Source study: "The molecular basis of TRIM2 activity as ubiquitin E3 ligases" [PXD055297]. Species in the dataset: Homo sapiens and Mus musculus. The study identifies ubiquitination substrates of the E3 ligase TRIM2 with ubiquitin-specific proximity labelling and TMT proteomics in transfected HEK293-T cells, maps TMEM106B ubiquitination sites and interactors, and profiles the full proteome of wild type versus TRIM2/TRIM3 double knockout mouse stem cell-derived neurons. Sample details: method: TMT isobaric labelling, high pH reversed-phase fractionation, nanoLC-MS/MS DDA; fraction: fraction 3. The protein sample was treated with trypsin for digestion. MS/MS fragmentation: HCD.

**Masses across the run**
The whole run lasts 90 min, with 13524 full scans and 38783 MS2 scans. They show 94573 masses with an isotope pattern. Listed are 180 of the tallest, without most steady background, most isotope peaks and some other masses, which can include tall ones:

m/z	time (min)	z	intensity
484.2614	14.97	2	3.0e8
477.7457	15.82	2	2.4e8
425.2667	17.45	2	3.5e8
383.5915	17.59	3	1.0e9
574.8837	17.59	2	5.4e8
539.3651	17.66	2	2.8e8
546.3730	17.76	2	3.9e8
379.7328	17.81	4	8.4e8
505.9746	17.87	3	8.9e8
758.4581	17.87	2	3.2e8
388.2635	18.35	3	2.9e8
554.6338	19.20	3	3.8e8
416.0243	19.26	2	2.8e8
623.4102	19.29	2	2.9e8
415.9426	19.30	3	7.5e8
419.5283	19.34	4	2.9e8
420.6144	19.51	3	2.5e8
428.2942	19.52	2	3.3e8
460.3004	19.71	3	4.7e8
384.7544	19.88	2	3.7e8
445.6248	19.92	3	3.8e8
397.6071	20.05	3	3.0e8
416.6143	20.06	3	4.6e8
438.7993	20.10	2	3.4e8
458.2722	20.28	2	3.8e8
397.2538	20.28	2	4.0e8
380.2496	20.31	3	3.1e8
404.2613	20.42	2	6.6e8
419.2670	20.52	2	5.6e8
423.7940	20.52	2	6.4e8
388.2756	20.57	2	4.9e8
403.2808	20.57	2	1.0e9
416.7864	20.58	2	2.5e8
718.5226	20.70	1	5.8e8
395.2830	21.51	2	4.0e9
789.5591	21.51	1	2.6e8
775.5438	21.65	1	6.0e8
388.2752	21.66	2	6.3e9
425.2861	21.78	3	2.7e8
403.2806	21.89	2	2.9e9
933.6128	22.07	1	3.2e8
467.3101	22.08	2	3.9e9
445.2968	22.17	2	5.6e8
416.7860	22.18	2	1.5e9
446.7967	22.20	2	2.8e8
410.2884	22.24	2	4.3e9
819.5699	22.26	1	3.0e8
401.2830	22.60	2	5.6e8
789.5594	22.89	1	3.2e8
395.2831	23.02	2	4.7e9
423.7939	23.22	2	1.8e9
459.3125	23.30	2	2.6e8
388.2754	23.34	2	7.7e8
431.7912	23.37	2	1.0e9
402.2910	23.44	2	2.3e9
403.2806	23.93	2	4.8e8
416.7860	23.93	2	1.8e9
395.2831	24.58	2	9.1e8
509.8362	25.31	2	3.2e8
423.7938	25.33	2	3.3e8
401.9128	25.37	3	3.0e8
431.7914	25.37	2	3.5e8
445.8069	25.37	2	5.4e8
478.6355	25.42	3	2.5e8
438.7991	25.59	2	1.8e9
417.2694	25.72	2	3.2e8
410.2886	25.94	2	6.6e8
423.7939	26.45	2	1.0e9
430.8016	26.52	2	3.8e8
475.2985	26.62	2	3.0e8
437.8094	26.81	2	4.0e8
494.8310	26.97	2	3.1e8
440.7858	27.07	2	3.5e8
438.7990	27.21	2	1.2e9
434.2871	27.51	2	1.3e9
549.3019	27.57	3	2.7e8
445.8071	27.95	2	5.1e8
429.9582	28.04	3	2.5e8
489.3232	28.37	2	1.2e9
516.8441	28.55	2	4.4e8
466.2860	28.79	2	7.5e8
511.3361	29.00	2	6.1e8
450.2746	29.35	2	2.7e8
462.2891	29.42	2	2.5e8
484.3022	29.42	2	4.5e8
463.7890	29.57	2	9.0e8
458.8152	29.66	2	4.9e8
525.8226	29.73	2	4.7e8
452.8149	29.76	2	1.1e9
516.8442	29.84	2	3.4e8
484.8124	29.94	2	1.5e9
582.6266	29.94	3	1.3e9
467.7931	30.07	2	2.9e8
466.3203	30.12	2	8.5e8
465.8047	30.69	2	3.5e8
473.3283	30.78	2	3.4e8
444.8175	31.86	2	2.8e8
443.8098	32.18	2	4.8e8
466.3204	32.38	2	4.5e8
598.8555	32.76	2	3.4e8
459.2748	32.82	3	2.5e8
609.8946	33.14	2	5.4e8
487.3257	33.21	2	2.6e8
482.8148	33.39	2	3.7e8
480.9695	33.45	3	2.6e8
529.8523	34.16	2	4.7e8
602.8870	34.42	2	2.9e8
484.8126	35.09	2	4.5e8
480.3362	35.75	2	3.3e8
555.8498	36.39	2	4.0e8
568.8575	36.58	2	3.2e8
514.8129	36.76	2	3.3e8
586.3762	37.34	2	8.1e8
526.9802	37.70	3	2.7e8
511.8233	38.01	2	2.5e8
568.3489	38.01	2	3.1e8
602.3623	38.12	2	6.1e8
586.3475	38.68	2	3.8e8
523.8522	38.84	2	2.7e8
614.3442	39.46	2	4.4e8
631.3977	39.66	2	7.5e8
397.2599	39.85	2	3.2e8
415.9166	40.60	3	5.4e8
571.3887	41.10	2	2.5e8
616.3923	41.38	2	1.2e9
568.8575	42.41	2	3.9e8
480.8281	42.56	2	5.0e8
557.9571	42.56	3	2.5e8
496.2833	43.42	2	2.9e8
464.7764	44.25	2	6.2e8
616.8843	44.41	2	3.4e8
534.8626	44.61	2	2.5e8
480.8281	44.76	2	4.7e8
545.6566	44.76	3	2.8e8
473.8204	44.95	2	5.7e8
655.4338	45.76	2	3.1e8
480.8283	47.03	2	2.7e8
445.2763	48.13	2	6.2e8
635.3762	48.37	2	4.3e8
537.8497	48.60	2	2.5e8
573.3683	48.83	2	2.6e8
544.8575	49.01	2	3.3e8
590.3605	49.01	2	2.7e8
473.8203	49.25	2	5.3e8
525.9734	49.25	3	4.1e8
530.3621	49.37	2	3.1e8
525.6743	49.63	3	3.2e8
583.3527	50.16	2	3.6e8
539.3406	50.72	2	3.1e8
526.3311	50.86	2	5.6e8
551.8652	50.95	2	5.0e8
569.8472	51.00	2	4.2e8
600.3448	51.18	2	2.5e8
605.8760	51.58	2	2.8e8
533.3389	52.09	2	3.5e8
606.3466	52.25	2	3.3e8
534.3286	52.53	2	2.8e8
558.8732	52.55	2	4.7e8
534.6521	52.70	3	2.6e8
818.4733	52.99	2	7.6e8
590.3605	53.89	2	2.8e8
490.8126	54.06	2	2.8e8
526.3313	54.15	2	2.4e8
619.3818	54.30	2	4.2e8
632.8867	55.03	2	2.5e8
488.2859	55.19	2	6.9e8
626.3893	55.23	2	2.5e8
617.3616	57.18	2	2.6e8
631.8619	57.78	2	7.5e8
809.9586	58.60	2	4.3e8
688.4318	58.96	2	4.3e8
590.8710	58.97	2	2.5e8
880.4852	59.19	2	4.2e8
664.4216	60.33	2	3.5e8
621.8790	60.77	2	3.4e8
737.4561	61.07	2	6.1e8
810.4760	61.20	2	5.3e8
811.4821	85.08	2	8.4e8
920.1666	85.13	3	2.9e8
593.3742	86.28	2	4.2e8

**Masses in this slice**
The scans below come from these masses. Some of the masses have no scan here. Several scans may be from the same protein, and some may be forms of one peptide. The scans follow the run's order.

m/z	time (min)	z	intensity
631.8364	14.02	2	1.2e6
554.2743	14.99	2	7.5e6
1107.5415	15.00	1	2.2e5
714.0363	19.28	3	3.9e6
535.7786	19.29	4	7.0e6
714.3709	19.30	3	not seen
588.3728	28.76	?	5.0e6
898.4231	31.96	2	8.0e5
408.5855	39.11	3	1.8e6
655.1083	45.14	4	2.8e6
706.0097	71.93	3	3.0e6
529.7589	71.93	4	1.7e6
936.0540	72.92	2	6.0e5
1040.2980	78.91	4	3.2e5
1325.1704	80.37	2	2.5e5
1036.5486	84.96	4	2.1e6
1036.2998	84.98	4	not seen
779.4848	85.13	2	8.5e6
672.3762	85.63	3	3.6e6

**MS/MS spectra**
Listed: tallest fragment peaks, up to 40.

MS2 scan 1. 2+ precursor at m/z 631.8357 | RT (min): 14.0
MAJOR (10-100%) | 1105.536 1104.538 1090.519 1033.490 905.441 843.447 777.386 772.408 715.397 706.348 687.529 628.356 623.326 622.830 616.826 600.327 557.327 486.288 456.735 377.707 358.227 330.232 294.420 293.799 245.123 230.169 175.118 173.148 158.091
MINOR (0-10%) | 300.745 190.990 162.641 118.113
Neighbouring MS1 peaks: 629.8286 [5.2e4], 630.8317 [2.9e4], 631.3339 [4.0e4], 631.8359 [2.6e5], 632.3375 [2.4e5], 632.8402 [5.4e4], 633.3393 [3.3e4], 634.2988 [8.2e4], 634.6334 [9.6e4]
Likeliest peptide: [TMT6plex]-QGAAASGASASR (firm)
Peak identities: 158.09: y1-NH3, 175.12: y1, 230.17: whole tag, 245.12: y2-NH3, 330.23: a1, 358.23: b1, 486.29: b3, 557.33: b4, 622.83: prec-H2O 2+, 623.33: prec-NH3 2+, 628.36: b5, 706.35: y8, 715.40: b6, 772.41: b7, 777.39: y9, 843.45: b8, 905.44: y11

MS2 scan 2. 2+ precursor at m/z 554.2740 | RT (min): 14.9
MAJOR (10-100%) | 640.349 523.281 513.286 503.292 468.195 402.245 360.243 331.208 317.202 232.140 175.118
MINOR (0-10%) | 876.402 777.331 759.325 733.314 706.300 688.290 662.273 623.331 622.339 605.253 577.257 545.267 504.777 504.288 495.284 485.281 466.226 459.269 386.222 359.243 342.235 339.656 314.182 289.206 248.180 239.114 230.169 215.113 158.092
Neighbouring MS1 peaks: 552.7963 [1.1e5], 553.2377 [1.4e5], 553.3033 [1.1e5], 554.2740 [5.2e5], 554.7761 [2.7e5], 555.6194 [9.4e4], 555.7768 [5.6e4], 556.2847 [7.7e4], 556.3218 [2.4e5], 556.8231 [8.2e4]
Likeliest peptide: [TMT6plex]-SC[Trioxidation]HTAVGR (good)
Peak identities: 158.09: y1-NH3, 175.12: y1, 215.11: y2-NH3, 230.17: whole tag, 232.14: y2, 239.11: int(HT), 289.21: a1, 314.18: y3-NH3, 317.20: b1, 331.21: y3, 402.25: y4, 468.20: b2, 485.28: y5-H2O, 503.29: y5, 545.27: prec-H2O 2+, 577.26: a3, 605.25: b3, 622.34: y6-H2O, 640.35: y6, 688.29: b4-H2O, 706.30: b4, 759.33: b5-H2O, 777.33: b5, 876.40: b6

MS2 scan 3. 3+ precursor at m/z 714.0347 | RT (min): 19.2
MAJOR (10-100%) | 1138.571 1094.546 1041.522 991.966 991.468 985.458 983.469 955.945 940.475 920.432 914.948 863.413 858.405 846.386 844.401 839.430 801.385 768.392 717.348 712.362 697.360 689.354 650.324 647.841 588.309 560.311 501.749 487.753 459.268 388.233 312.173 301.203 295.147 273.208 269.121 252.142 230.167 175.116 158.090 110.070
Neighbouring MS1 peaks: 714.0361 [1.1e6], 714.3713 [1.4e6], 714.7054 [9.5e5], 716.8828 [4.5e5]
Likeliest peptide: [TMT6plex]-ASAEEERPTTAAGTNLHR (firm)
Peak identities: 110.07: imm H, 158.09: y1-NH3, 175.12: y1, 230.17: whole tag, 273.21: a1, 295.15: y2-NH3, 301.20: b1, 312.17: y2, 388.23: b2, 459.27: b3, 501.75: b7 2+, 560.31: a4, 588.31: b4, 647.84: y12 2+, 689.35: a5, 697.36: y6, 712.36: y13 2+, 717.35: b5, 768.39: y7, 801.39: b14 2+, 839.43: y8, 846.39: b6, 858.41: b15 2+, 914.95: b16 2+, 920.43: y17 2+, 940.48: y9, 983.47: b17 2+, 985.46: b7-NH3, 1041.52: y10, 1138.57: y11

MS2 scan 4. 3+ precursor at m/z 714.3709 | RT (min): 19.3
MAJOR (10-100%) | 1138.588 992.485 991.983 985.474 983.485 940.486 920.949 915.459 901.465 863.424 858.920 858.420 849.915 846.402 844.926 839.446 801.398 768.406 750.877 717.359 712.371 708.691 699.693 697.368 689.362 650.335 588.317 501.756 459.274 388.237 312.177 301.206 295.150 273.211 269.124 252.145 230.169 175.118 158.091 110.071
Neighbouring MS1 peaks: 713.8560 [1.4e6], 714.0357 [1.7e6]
Likeliest peptide: [TMT6plex]-ASAEEERPTTAAGTNLHR via the M+1 peak (firm)
Peak identities: 110.07: imm H, 158.09: y1-NH3, 175.12: y1, 230.17: whole tag, 273.21: a1, 295.15: y2-NH3, 301.21: b1, 312.18: y2, 388.24: b2, 459.27: b3, 501.76: b7 2+, 588.32: b4, 689.36: a5, 697.37: y6, 712.37: y13 2+, 717.36: b5, 750.88: b13 2+, 768.41: y7, 801.40: b14 2+, 839.45: y8, 846.40: b6, 849.92: b15-NH3 2+, 858.42: b15 2+, 858.92: b15 2+ isotope, 940.49: y9, 983.49: b17 2+, 985.47: b7-NH3, 1138.59: y11

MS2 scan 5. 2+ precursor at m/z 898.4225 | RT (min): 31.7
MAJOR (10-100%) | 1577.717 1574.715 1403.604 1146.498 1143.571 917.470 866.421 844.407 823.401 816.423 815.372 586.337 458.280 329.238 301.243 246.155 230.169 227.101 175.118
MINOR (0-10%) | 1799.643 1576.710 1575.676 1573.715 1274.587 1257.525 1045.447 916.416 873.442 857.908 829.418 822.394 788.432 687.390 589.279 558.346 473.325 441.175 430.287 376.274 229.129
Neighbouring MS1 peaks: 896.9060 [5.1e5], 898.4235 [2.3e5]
Likeliest peptide: [TMT6plex]-VEQTETPEM[Oxidation]MEAR (fair) or [TMT6plex]-VEQTETPEMM[Oxidation]EAR (speculative)
Peak identities for the first candidate: 175.12: y1, 229.13: y2-NH3, 230.17: whole tag, 246.16: y2, 301.24: a1, 329.24: b1, 430.29: a2, 458.28: b2, 558.35: a3, 586.34: b3, 687.39: b4, 788.43: a5, 815.37: y7-CH4SO, 816.42: b5, 866.42: prec-CH4SO 2+, 916.42: y8-CH4SO, 917.47: b6, 1143.57: b8, 1146.50: y10-CH4SO, 1403.60: y12-CH4SO

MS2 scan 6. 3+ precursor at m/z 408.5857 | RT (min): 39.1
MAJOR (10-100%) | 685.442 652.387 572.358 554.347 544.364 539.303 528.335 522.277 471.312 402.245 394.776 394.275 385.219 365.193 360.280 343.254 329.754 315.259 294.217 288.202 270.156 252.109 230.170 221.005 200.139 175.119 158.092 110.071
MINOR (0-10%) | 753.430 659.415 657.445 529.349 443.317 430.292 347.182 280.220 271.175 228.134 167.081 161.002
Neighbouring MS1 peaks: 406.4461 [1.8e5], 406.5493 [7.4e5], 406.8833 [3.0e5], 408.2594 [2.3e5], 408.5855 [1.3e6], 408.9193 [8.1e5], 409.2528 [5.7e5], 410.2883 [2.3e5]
Likeliest peptide: [TMT6plex]-LQTLHNLR (firm)
Peak identities: 110.07: imm H, 158.09: y1-NH3, 175.12: y1, 200.14: int(NL-CO), 228.13: int(NL), 230.17: whole tag, 252.11: int(HN), 270.16: y4 2+, 271.18: y2-NH3, 288.20: y2, 315.26: a1, 343.25: b1, 365.19: int(LHN), 385.22: y3-NH3, 402.25: y3, 443.32: a2, 471.31: b2, 522.28: y4-NH3, 539.30: y4, 544.36: a3, 554.35: b3-H2O, 572.36: b3, 652.39: y5, 657.45: a4, 685.44: b4, 753.43: y6

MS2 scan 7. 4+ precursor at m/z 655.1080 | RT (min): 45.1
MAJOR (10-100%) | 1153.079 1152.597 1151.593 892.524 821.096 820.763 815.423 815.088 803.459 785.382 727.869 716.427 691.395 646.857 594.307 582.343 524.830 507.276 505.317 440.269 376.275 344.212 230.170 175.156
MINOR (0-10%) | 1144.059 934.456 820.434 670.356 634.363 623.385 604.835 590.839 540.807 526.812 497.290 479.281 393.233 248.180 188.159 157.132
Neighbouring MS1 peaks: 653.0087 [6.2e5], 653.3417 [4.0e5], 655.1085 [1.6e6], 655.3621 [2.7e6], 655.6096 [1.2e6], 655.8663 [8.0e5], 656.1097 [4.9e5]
Likeliest peptide: [TMT6plex]-YK[TMT6plex]ENSQMDDK[TMT6plex]WEK[TMT6plex] (firm)
Peak identities: 230.17: whole tag, 376.28: y1, 393.23: b1, 440.27: b3 2+, 497.29: b4 2+, 505.32: y2, 524.83: y4 2+, 540.81: b5 2+, 582.34: y5 2+, 604.84: b6 2+, 670.36: b7 2+, 691.40: y3, 727.87: b8 2+, 785.38: b9 2+, 934.46: y11 2+

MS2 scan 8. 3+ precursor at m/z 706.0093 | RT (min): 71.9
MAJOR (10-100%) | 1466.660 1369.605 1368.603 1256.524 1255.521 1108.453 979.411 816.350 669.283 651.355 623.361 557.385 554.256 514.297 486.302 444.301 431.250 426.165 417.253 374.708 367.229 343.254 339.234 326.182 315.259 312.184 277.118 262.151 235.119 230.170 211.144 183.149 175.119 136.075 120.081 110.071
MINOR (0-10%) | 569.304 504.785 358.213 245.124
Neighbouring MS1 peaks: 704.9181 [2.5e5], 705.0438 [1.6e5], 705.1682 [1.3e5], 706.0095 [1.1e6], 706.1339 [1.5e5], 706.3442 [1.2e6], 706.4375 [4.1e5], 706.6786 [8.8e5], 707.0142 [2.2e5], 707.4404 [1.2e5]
Likeliest peptide: [TMT6plex]-HFHPLFEYFDYESR (firm)
Peak identities: 110.07: imm H, 120.08: imm F, 136.08: imm Y, 175.12: y1, 183.15: int(PL-CO), 211.14: int(PL), 230.17: whole tag, 235.12: int(HP), 245.12: y2-NH3, 262.15: y2, 277.12: int(FE), 326.18: b3 2+, 339.23: a1, 358.21: int(PLF), 367.23: b1, 374.71: b4 2+, 426.17: int(YFD), 431.25: b5 2+, 486.30: a2, 504.79: b6 2+, 514.30: b2, 554.26: y4, 569.30: b7 2+, 623.36: a3, 651.36: b3, 669.28: y5, 816.35: y6, 979.41: y7, 1108.45: y8, 1255.52: y9, 1256.52: y9 isotope, 1368.60: y10, 1369.61: y10 isotope

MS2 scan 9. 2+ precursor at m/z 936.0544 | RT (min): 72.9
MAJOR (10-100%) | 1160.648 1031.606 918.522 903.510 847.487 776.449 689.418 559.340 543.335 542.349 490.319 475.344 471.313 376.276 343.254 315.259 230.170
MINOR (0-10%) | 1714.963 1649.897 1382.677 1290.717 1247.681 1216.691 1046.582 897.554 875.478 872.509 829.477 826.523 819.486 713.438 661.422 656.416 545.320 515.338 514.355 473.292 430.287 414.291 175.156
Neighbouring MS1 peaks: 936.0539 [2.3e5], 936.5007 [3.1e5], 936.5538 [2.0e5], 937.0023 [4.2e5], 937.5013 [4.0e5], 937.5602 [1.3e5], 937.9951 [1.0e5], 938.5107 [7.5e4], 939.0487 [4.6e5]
Likeliest peptide: [TMT6plex]-LAEIGIAVGNNDVK[TMT6plex] (firm)
Peak identities: 230.17: whole tag, 315.26: a1, 343.25: b1, 376.28: y1, 414.29: b2, 475.34: y2, 515.34: a3, 543.34: b3, 656.42: b4, 713.44: b5, 826.52: b6, 875.48: y6, 897.55: b7

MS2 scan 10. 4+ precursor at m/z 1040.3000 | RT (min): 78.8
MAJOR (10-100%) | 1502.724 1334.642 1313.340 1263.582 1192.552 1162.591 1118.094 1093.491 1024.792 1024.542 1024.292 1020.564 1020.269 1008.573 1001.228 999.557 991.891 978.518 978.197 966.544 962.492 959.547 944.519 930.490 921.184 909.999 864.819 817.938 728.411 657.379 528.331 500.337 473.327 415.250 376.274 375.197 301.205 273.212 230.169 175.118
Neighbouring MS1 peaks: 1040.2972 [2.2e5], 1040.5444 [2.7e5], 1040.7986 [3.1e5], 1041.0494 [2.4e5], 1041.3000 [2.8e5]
Likeliest peptide: [TMT6plex]-ANLEAFTADK[TMT6plex]DIAITSDK[TMT6plex]PAAAVGM[Oxidation]AGSFTDAER (good)
Peak identities: 175.12: y1, 230.17: whole tag, 273.21: a1, 301.21: b1, 375.20: y3, 415.25: b2, 500.34: a3, 528.33: b3, 657.38: b4, 728.41: b5, 817.94: b11 2+, 864.82: b18 3+, 910.00: b13 2+, 930.49: y17-CH4SO 2+, 944.52: b21 3+, 962.49: y17 2+, 966.54: b14 2+, 1001.23: b23 3+, 1024.29: prec-CH4SO 4+, 1024.54: prec-CH4SO 4+ isotope, 1024.79: prec-CH4SO 4+ 2nd isotope, 1093.49: y11-CH4SO, 1118.09: b17 2+, 1162.59: b9, 1192.55: y12-CH4SO, 1502.72: y16-CH4SO

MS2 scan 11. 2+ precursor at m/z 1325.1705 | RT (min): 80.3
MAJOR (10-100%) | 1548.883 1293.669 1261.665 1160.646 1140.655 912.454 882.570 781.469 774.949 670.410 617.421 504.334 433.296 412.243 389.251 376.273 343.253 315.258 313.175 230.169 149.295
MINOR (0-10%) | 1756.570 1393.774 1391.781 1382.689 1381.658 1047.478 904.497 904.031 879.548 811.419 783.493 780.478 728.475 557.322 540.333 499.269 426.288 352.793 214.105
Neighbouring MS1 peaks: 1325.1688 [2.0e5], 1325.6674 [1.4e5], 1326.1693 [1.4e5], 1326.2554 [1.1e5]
Likeliest peptide: [TMT6plex]-IM[Oxidation]NGEADAM[Oxidation]SLDGGFVYIAGK[TMT6plex] (good)
Peak identities: 230.17: whole tag, 315.26: a1, 343.25: b1, 376.27: y1, 426.29: b2-CH4SO, 433.30: y2, 504.33: y3, 540.33: b3-CH4SO, 617.42: y4, 780.48: y5, 879.55: y6, 912.45: b7-CH4SO, 1140.66: y9

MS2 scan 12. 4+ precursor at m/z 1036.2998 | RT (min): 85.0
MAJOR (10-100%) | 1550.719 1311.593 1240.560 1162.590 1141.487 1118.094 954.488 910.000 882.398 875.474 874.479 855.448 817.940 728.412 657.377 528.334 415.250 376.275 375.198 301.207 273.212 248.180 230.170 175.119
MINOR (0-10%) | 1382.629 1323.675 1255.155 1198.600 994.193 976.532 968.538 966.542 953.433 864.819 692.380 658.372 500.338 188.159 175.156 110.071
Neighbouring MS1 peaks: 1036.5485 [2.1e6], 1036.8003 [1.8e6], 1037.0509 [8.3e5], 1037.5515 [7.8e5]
Relative to scan 10, the neutral mass is about 16.00 Da lighter. The peaks in common include scan 10's b9, b11 2+, b13 2+, b14 2+, b17 2+, b18 3+, y1 and y3. Shifted by that mass, divided by the ion's charge: scan 10's y17 2+ to 954.49.
Likeliest peptide: [TMT6plex]-ANLEAFTADK[TMT6plex]DIAITSDK[TMT6plex]PAAAVGMAGSFTDAER (firm)
Peak identities: 175.12: y1, 230.17: whole tag, 273.21: a1, 301.21: b1, 375.20: y3, 415.25: b2, 500.34: a3, 528.33: b3, 657.38: b4, 728.41: b5, 817.94: b11 2+, 864.82: b18 3+, 874.48: b12 2+, 875.47: b6, 882.40: y8, 910.00: b13 2+, 953.43: y9, 954.49: y17 2+, 966.54: b14 2+, 976.53: b7, 994.19: y25 3+, 1118.09: b17 2+, 1141.49: y11, 1162.59: b9, 1240.56: y12, 1311.59: y13, 1382.63: y14, 1550.72: y16

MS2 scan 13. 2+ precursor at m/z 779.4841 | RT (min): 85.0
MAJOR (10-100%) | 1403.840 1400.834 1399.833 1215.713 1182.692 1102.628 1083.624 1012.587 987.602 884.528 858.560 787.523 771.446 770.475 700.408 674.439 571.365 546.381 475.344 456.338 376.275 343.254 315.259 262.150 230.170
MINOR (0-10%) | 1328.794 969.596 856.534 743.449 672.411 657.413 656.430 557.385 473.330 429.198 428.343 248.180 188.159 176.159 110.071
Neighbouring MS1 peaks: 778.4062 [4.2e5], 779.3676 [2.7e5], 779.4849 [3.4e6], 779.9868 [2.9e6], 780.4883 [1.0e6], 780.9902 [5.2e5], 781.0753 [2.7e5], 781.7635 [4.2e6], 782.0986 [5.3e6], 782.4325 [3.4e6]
Likeliest peptide: [TMT6plex]-LLDEAIQAVK[TMT6plex] (firm)
Peak identities: 230.17: whole tag, 315.26: a1, 343.25: b1, 376.28: y1, 428.34: a2, 429.20: int(LDEA), 456.34: b2, 475.34: y2, 546.38: y3, 571.37: b3, 656.43: y4-H2O, 657.41: y4-NH3, 672.41: a4, 674.44: y4, 700.41: b4, 743.45: a5, 770.48: prec-H2O 2+, 771.45: b5, 787.52: y5, 856.53: a6, 858.56: y6, 884.53: b6, 969.60: y7-H2O, 987.60: y7, 1012.59: b7, 1083.62: b8, 1102.63: y8, 1182.69: b9, 1215.71: y9

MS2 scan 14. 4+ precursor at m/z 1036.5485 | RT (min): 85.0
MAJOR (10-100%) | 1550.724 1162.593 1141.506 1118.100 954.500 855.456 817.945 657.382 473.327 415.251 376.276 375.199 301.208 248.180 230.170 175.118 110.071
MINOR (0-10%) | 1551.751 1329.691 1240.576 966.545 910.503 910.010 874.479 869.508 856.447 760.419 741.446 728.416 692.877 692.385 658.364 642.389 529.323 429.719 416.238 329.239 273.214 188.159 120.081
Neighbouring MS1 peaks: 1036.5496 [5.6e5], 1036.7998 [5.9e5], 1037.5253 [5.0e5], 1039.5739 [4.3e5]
Likeliest peptide: [TMT6plex]-ANLEAFTADK[TMT6plex]DIAITSDK[TMT6plex]PAAAVGMAGSFTDAER via the M+1 peak (good)
Peak identities: 120.08: imm F, 175.12: y1, 230.17: whole tag, 273.21: a1, 301.21: b1, 375.20: y3, 415.25: b2, 657.38: b4, 728.42: b5, 760.42: b10 2+, 817.95: b11 2+, 874.48: b12 2+, 910.01: b13 2+, 954.50: y17 2+, 966.55: b14 2+, 1118.10: b17 2+, 1141.51: y11, 1162.59: b9, 1240.58: y12, 1550.72: y16

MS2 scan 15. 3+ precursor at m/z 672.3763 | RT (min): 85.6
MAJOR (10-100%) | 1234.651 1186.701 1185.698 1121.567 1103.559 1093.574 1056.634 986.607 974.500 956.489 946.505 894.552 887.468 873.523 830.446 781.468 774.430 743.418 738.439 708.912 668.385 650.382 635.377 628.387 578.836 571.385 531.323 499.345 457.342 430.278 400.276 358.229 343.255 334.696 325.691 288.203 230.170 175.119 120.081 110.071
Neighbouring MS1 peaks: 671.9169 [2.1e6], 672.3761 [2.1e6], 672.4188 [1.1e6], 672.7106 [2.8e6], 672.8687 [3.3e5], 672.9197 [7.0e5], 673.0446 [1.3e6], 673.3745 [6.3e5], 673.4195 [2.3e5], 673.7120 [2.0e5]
Likeliest peptide: [TMT6plex]-GLVEDSGSFLIHTLAAR (firm)
Peak identities: 110.07: imm H, 120.08: imm F, 175.12: y1, 230.17: whole tag, 325.69: y6-H2O 2+, 334.70: y6 2+, 400.28: b2, 430.28: y4, 499.35: b3, 531.32: y5, 628.39: b4, 668.39: y6, 743.42: b5, 781.47: y7, 830.45: b6, 887.47: b7, 894.55: y8, 946.51: a8, 956.49: b8-H2O, 974.50: b8, 1093.57: a9, 1103.56: b9-H2O, 1121.57: b9, 1234.65: b10

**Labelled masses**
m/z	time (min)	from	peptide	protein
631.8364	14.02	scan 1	[TMT6plex]-QGAAASGASASR	Msh6
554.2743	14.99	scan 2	[TMT6plex]-SC[Trioxidation]HTAVGR	TF
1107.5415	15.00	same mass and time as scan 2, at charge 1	[TMT6plex]-SC[Trioxidation]HTAVGR	TF
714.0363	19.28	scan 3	[TMT6plex]-ASAEEERPTTAAGTNLHR	Gpc2
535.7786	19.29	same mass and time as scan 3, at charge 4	[TMT6plex]-ASAEEERPTTAAGTNLHR	Gpc2
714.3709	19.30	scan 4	[TMT6plex]-ASAEEERPTTAAGTNLHR via the M+1 peak	Gpc2
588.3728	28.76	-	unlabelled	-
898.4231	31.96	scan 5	[TMT6plex]-VEQTETPEM[Oxidation]MEAR (site uncertain)	Msh6
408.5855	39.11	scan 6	[TMT6plex]-LQTLHNLR	Kif5b (or a close relative)
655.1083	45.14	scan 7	[TMT6plex]-YK[TMT6plex]ENSQMDDK[TMT6plex]WEK[TMT6plex]	Vps35
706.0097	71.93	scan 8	[TMT6plex]-HFHPLFEYFDYESR	Vps35
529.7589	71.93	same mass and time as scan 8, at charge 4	[TMT6plex]-HFHPLFEYFDYESR	Vps35
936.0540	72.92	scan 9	[TMT6plex]-LAEIGIAVGNNDVK[TMT6plex]	Kif5b
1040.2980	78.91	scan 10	[TMT6plex]-ANLEAFTADK[TMT6plex]DIAITSDK[TMT6plex]PAAAVGM[Oxidation]AGSFTDAER	Kif5b
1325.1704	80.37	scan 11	[TMT6plex]-IM[Oxidation]NGEADAM[Oxidation]SLDGGFVYIAGK[TMT6plex]	TF
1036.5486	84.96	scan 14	[TMT6plex]-ANLEAFTADK[TMT6plex]DIAITSDK[TMT6plex]PAAAVGMAGSFTDAER via the M+1 peak	Kif5b
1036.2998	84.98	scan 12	[TMT6plex]-ANLEAFTADK[TMT6plex]DIAITSDK[TMT6plex]PAAAVGMAGSFTDAER	Kif5b
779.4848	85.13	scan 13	[TMT6plex]-LLDEAIQAVK[TMT6plex]	Vps35
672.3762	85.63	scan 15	[TMT6plex]-GLVEDSGSFLIHTLAAR	Gpc2

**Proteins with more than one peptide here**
- Scans 1 and 5: 2 peptides of DNA mismatch repair protein Msh6 (Msh6, P54276). These scans cover residues 30-41 and 482-494 of its 1358 residues.
- Scans 2 and 11: 2 peptides of Serotransferrin (TF, P02787, Homo sapiens). These scans cover residues 400-420 and 468-475 of its 698 residues.
- Scans 3, 4 and 15: 2 peptides of Glypican-2 (Gpc2, Q8BKV1). These scans cover residues 87-103 and 372-389 of its 579 residues.
- Scans 6, 9, 10, 12 and 14: 3 peptides of Kinesin-1 heavy chain (Kif5b, Q61768). These scans cover residues 385-418, 562-575 and 793-800 of its 963 residues. 1 of the peptides could also come from a close relative.
- Scans 7, 8 and 13: 3 peptides of Vacuolar protein sorting-associated protein 35 (Vps35, Q9EQH3). These scans cover residues 15-24, 420-433 and 543-555 of its 796 residues.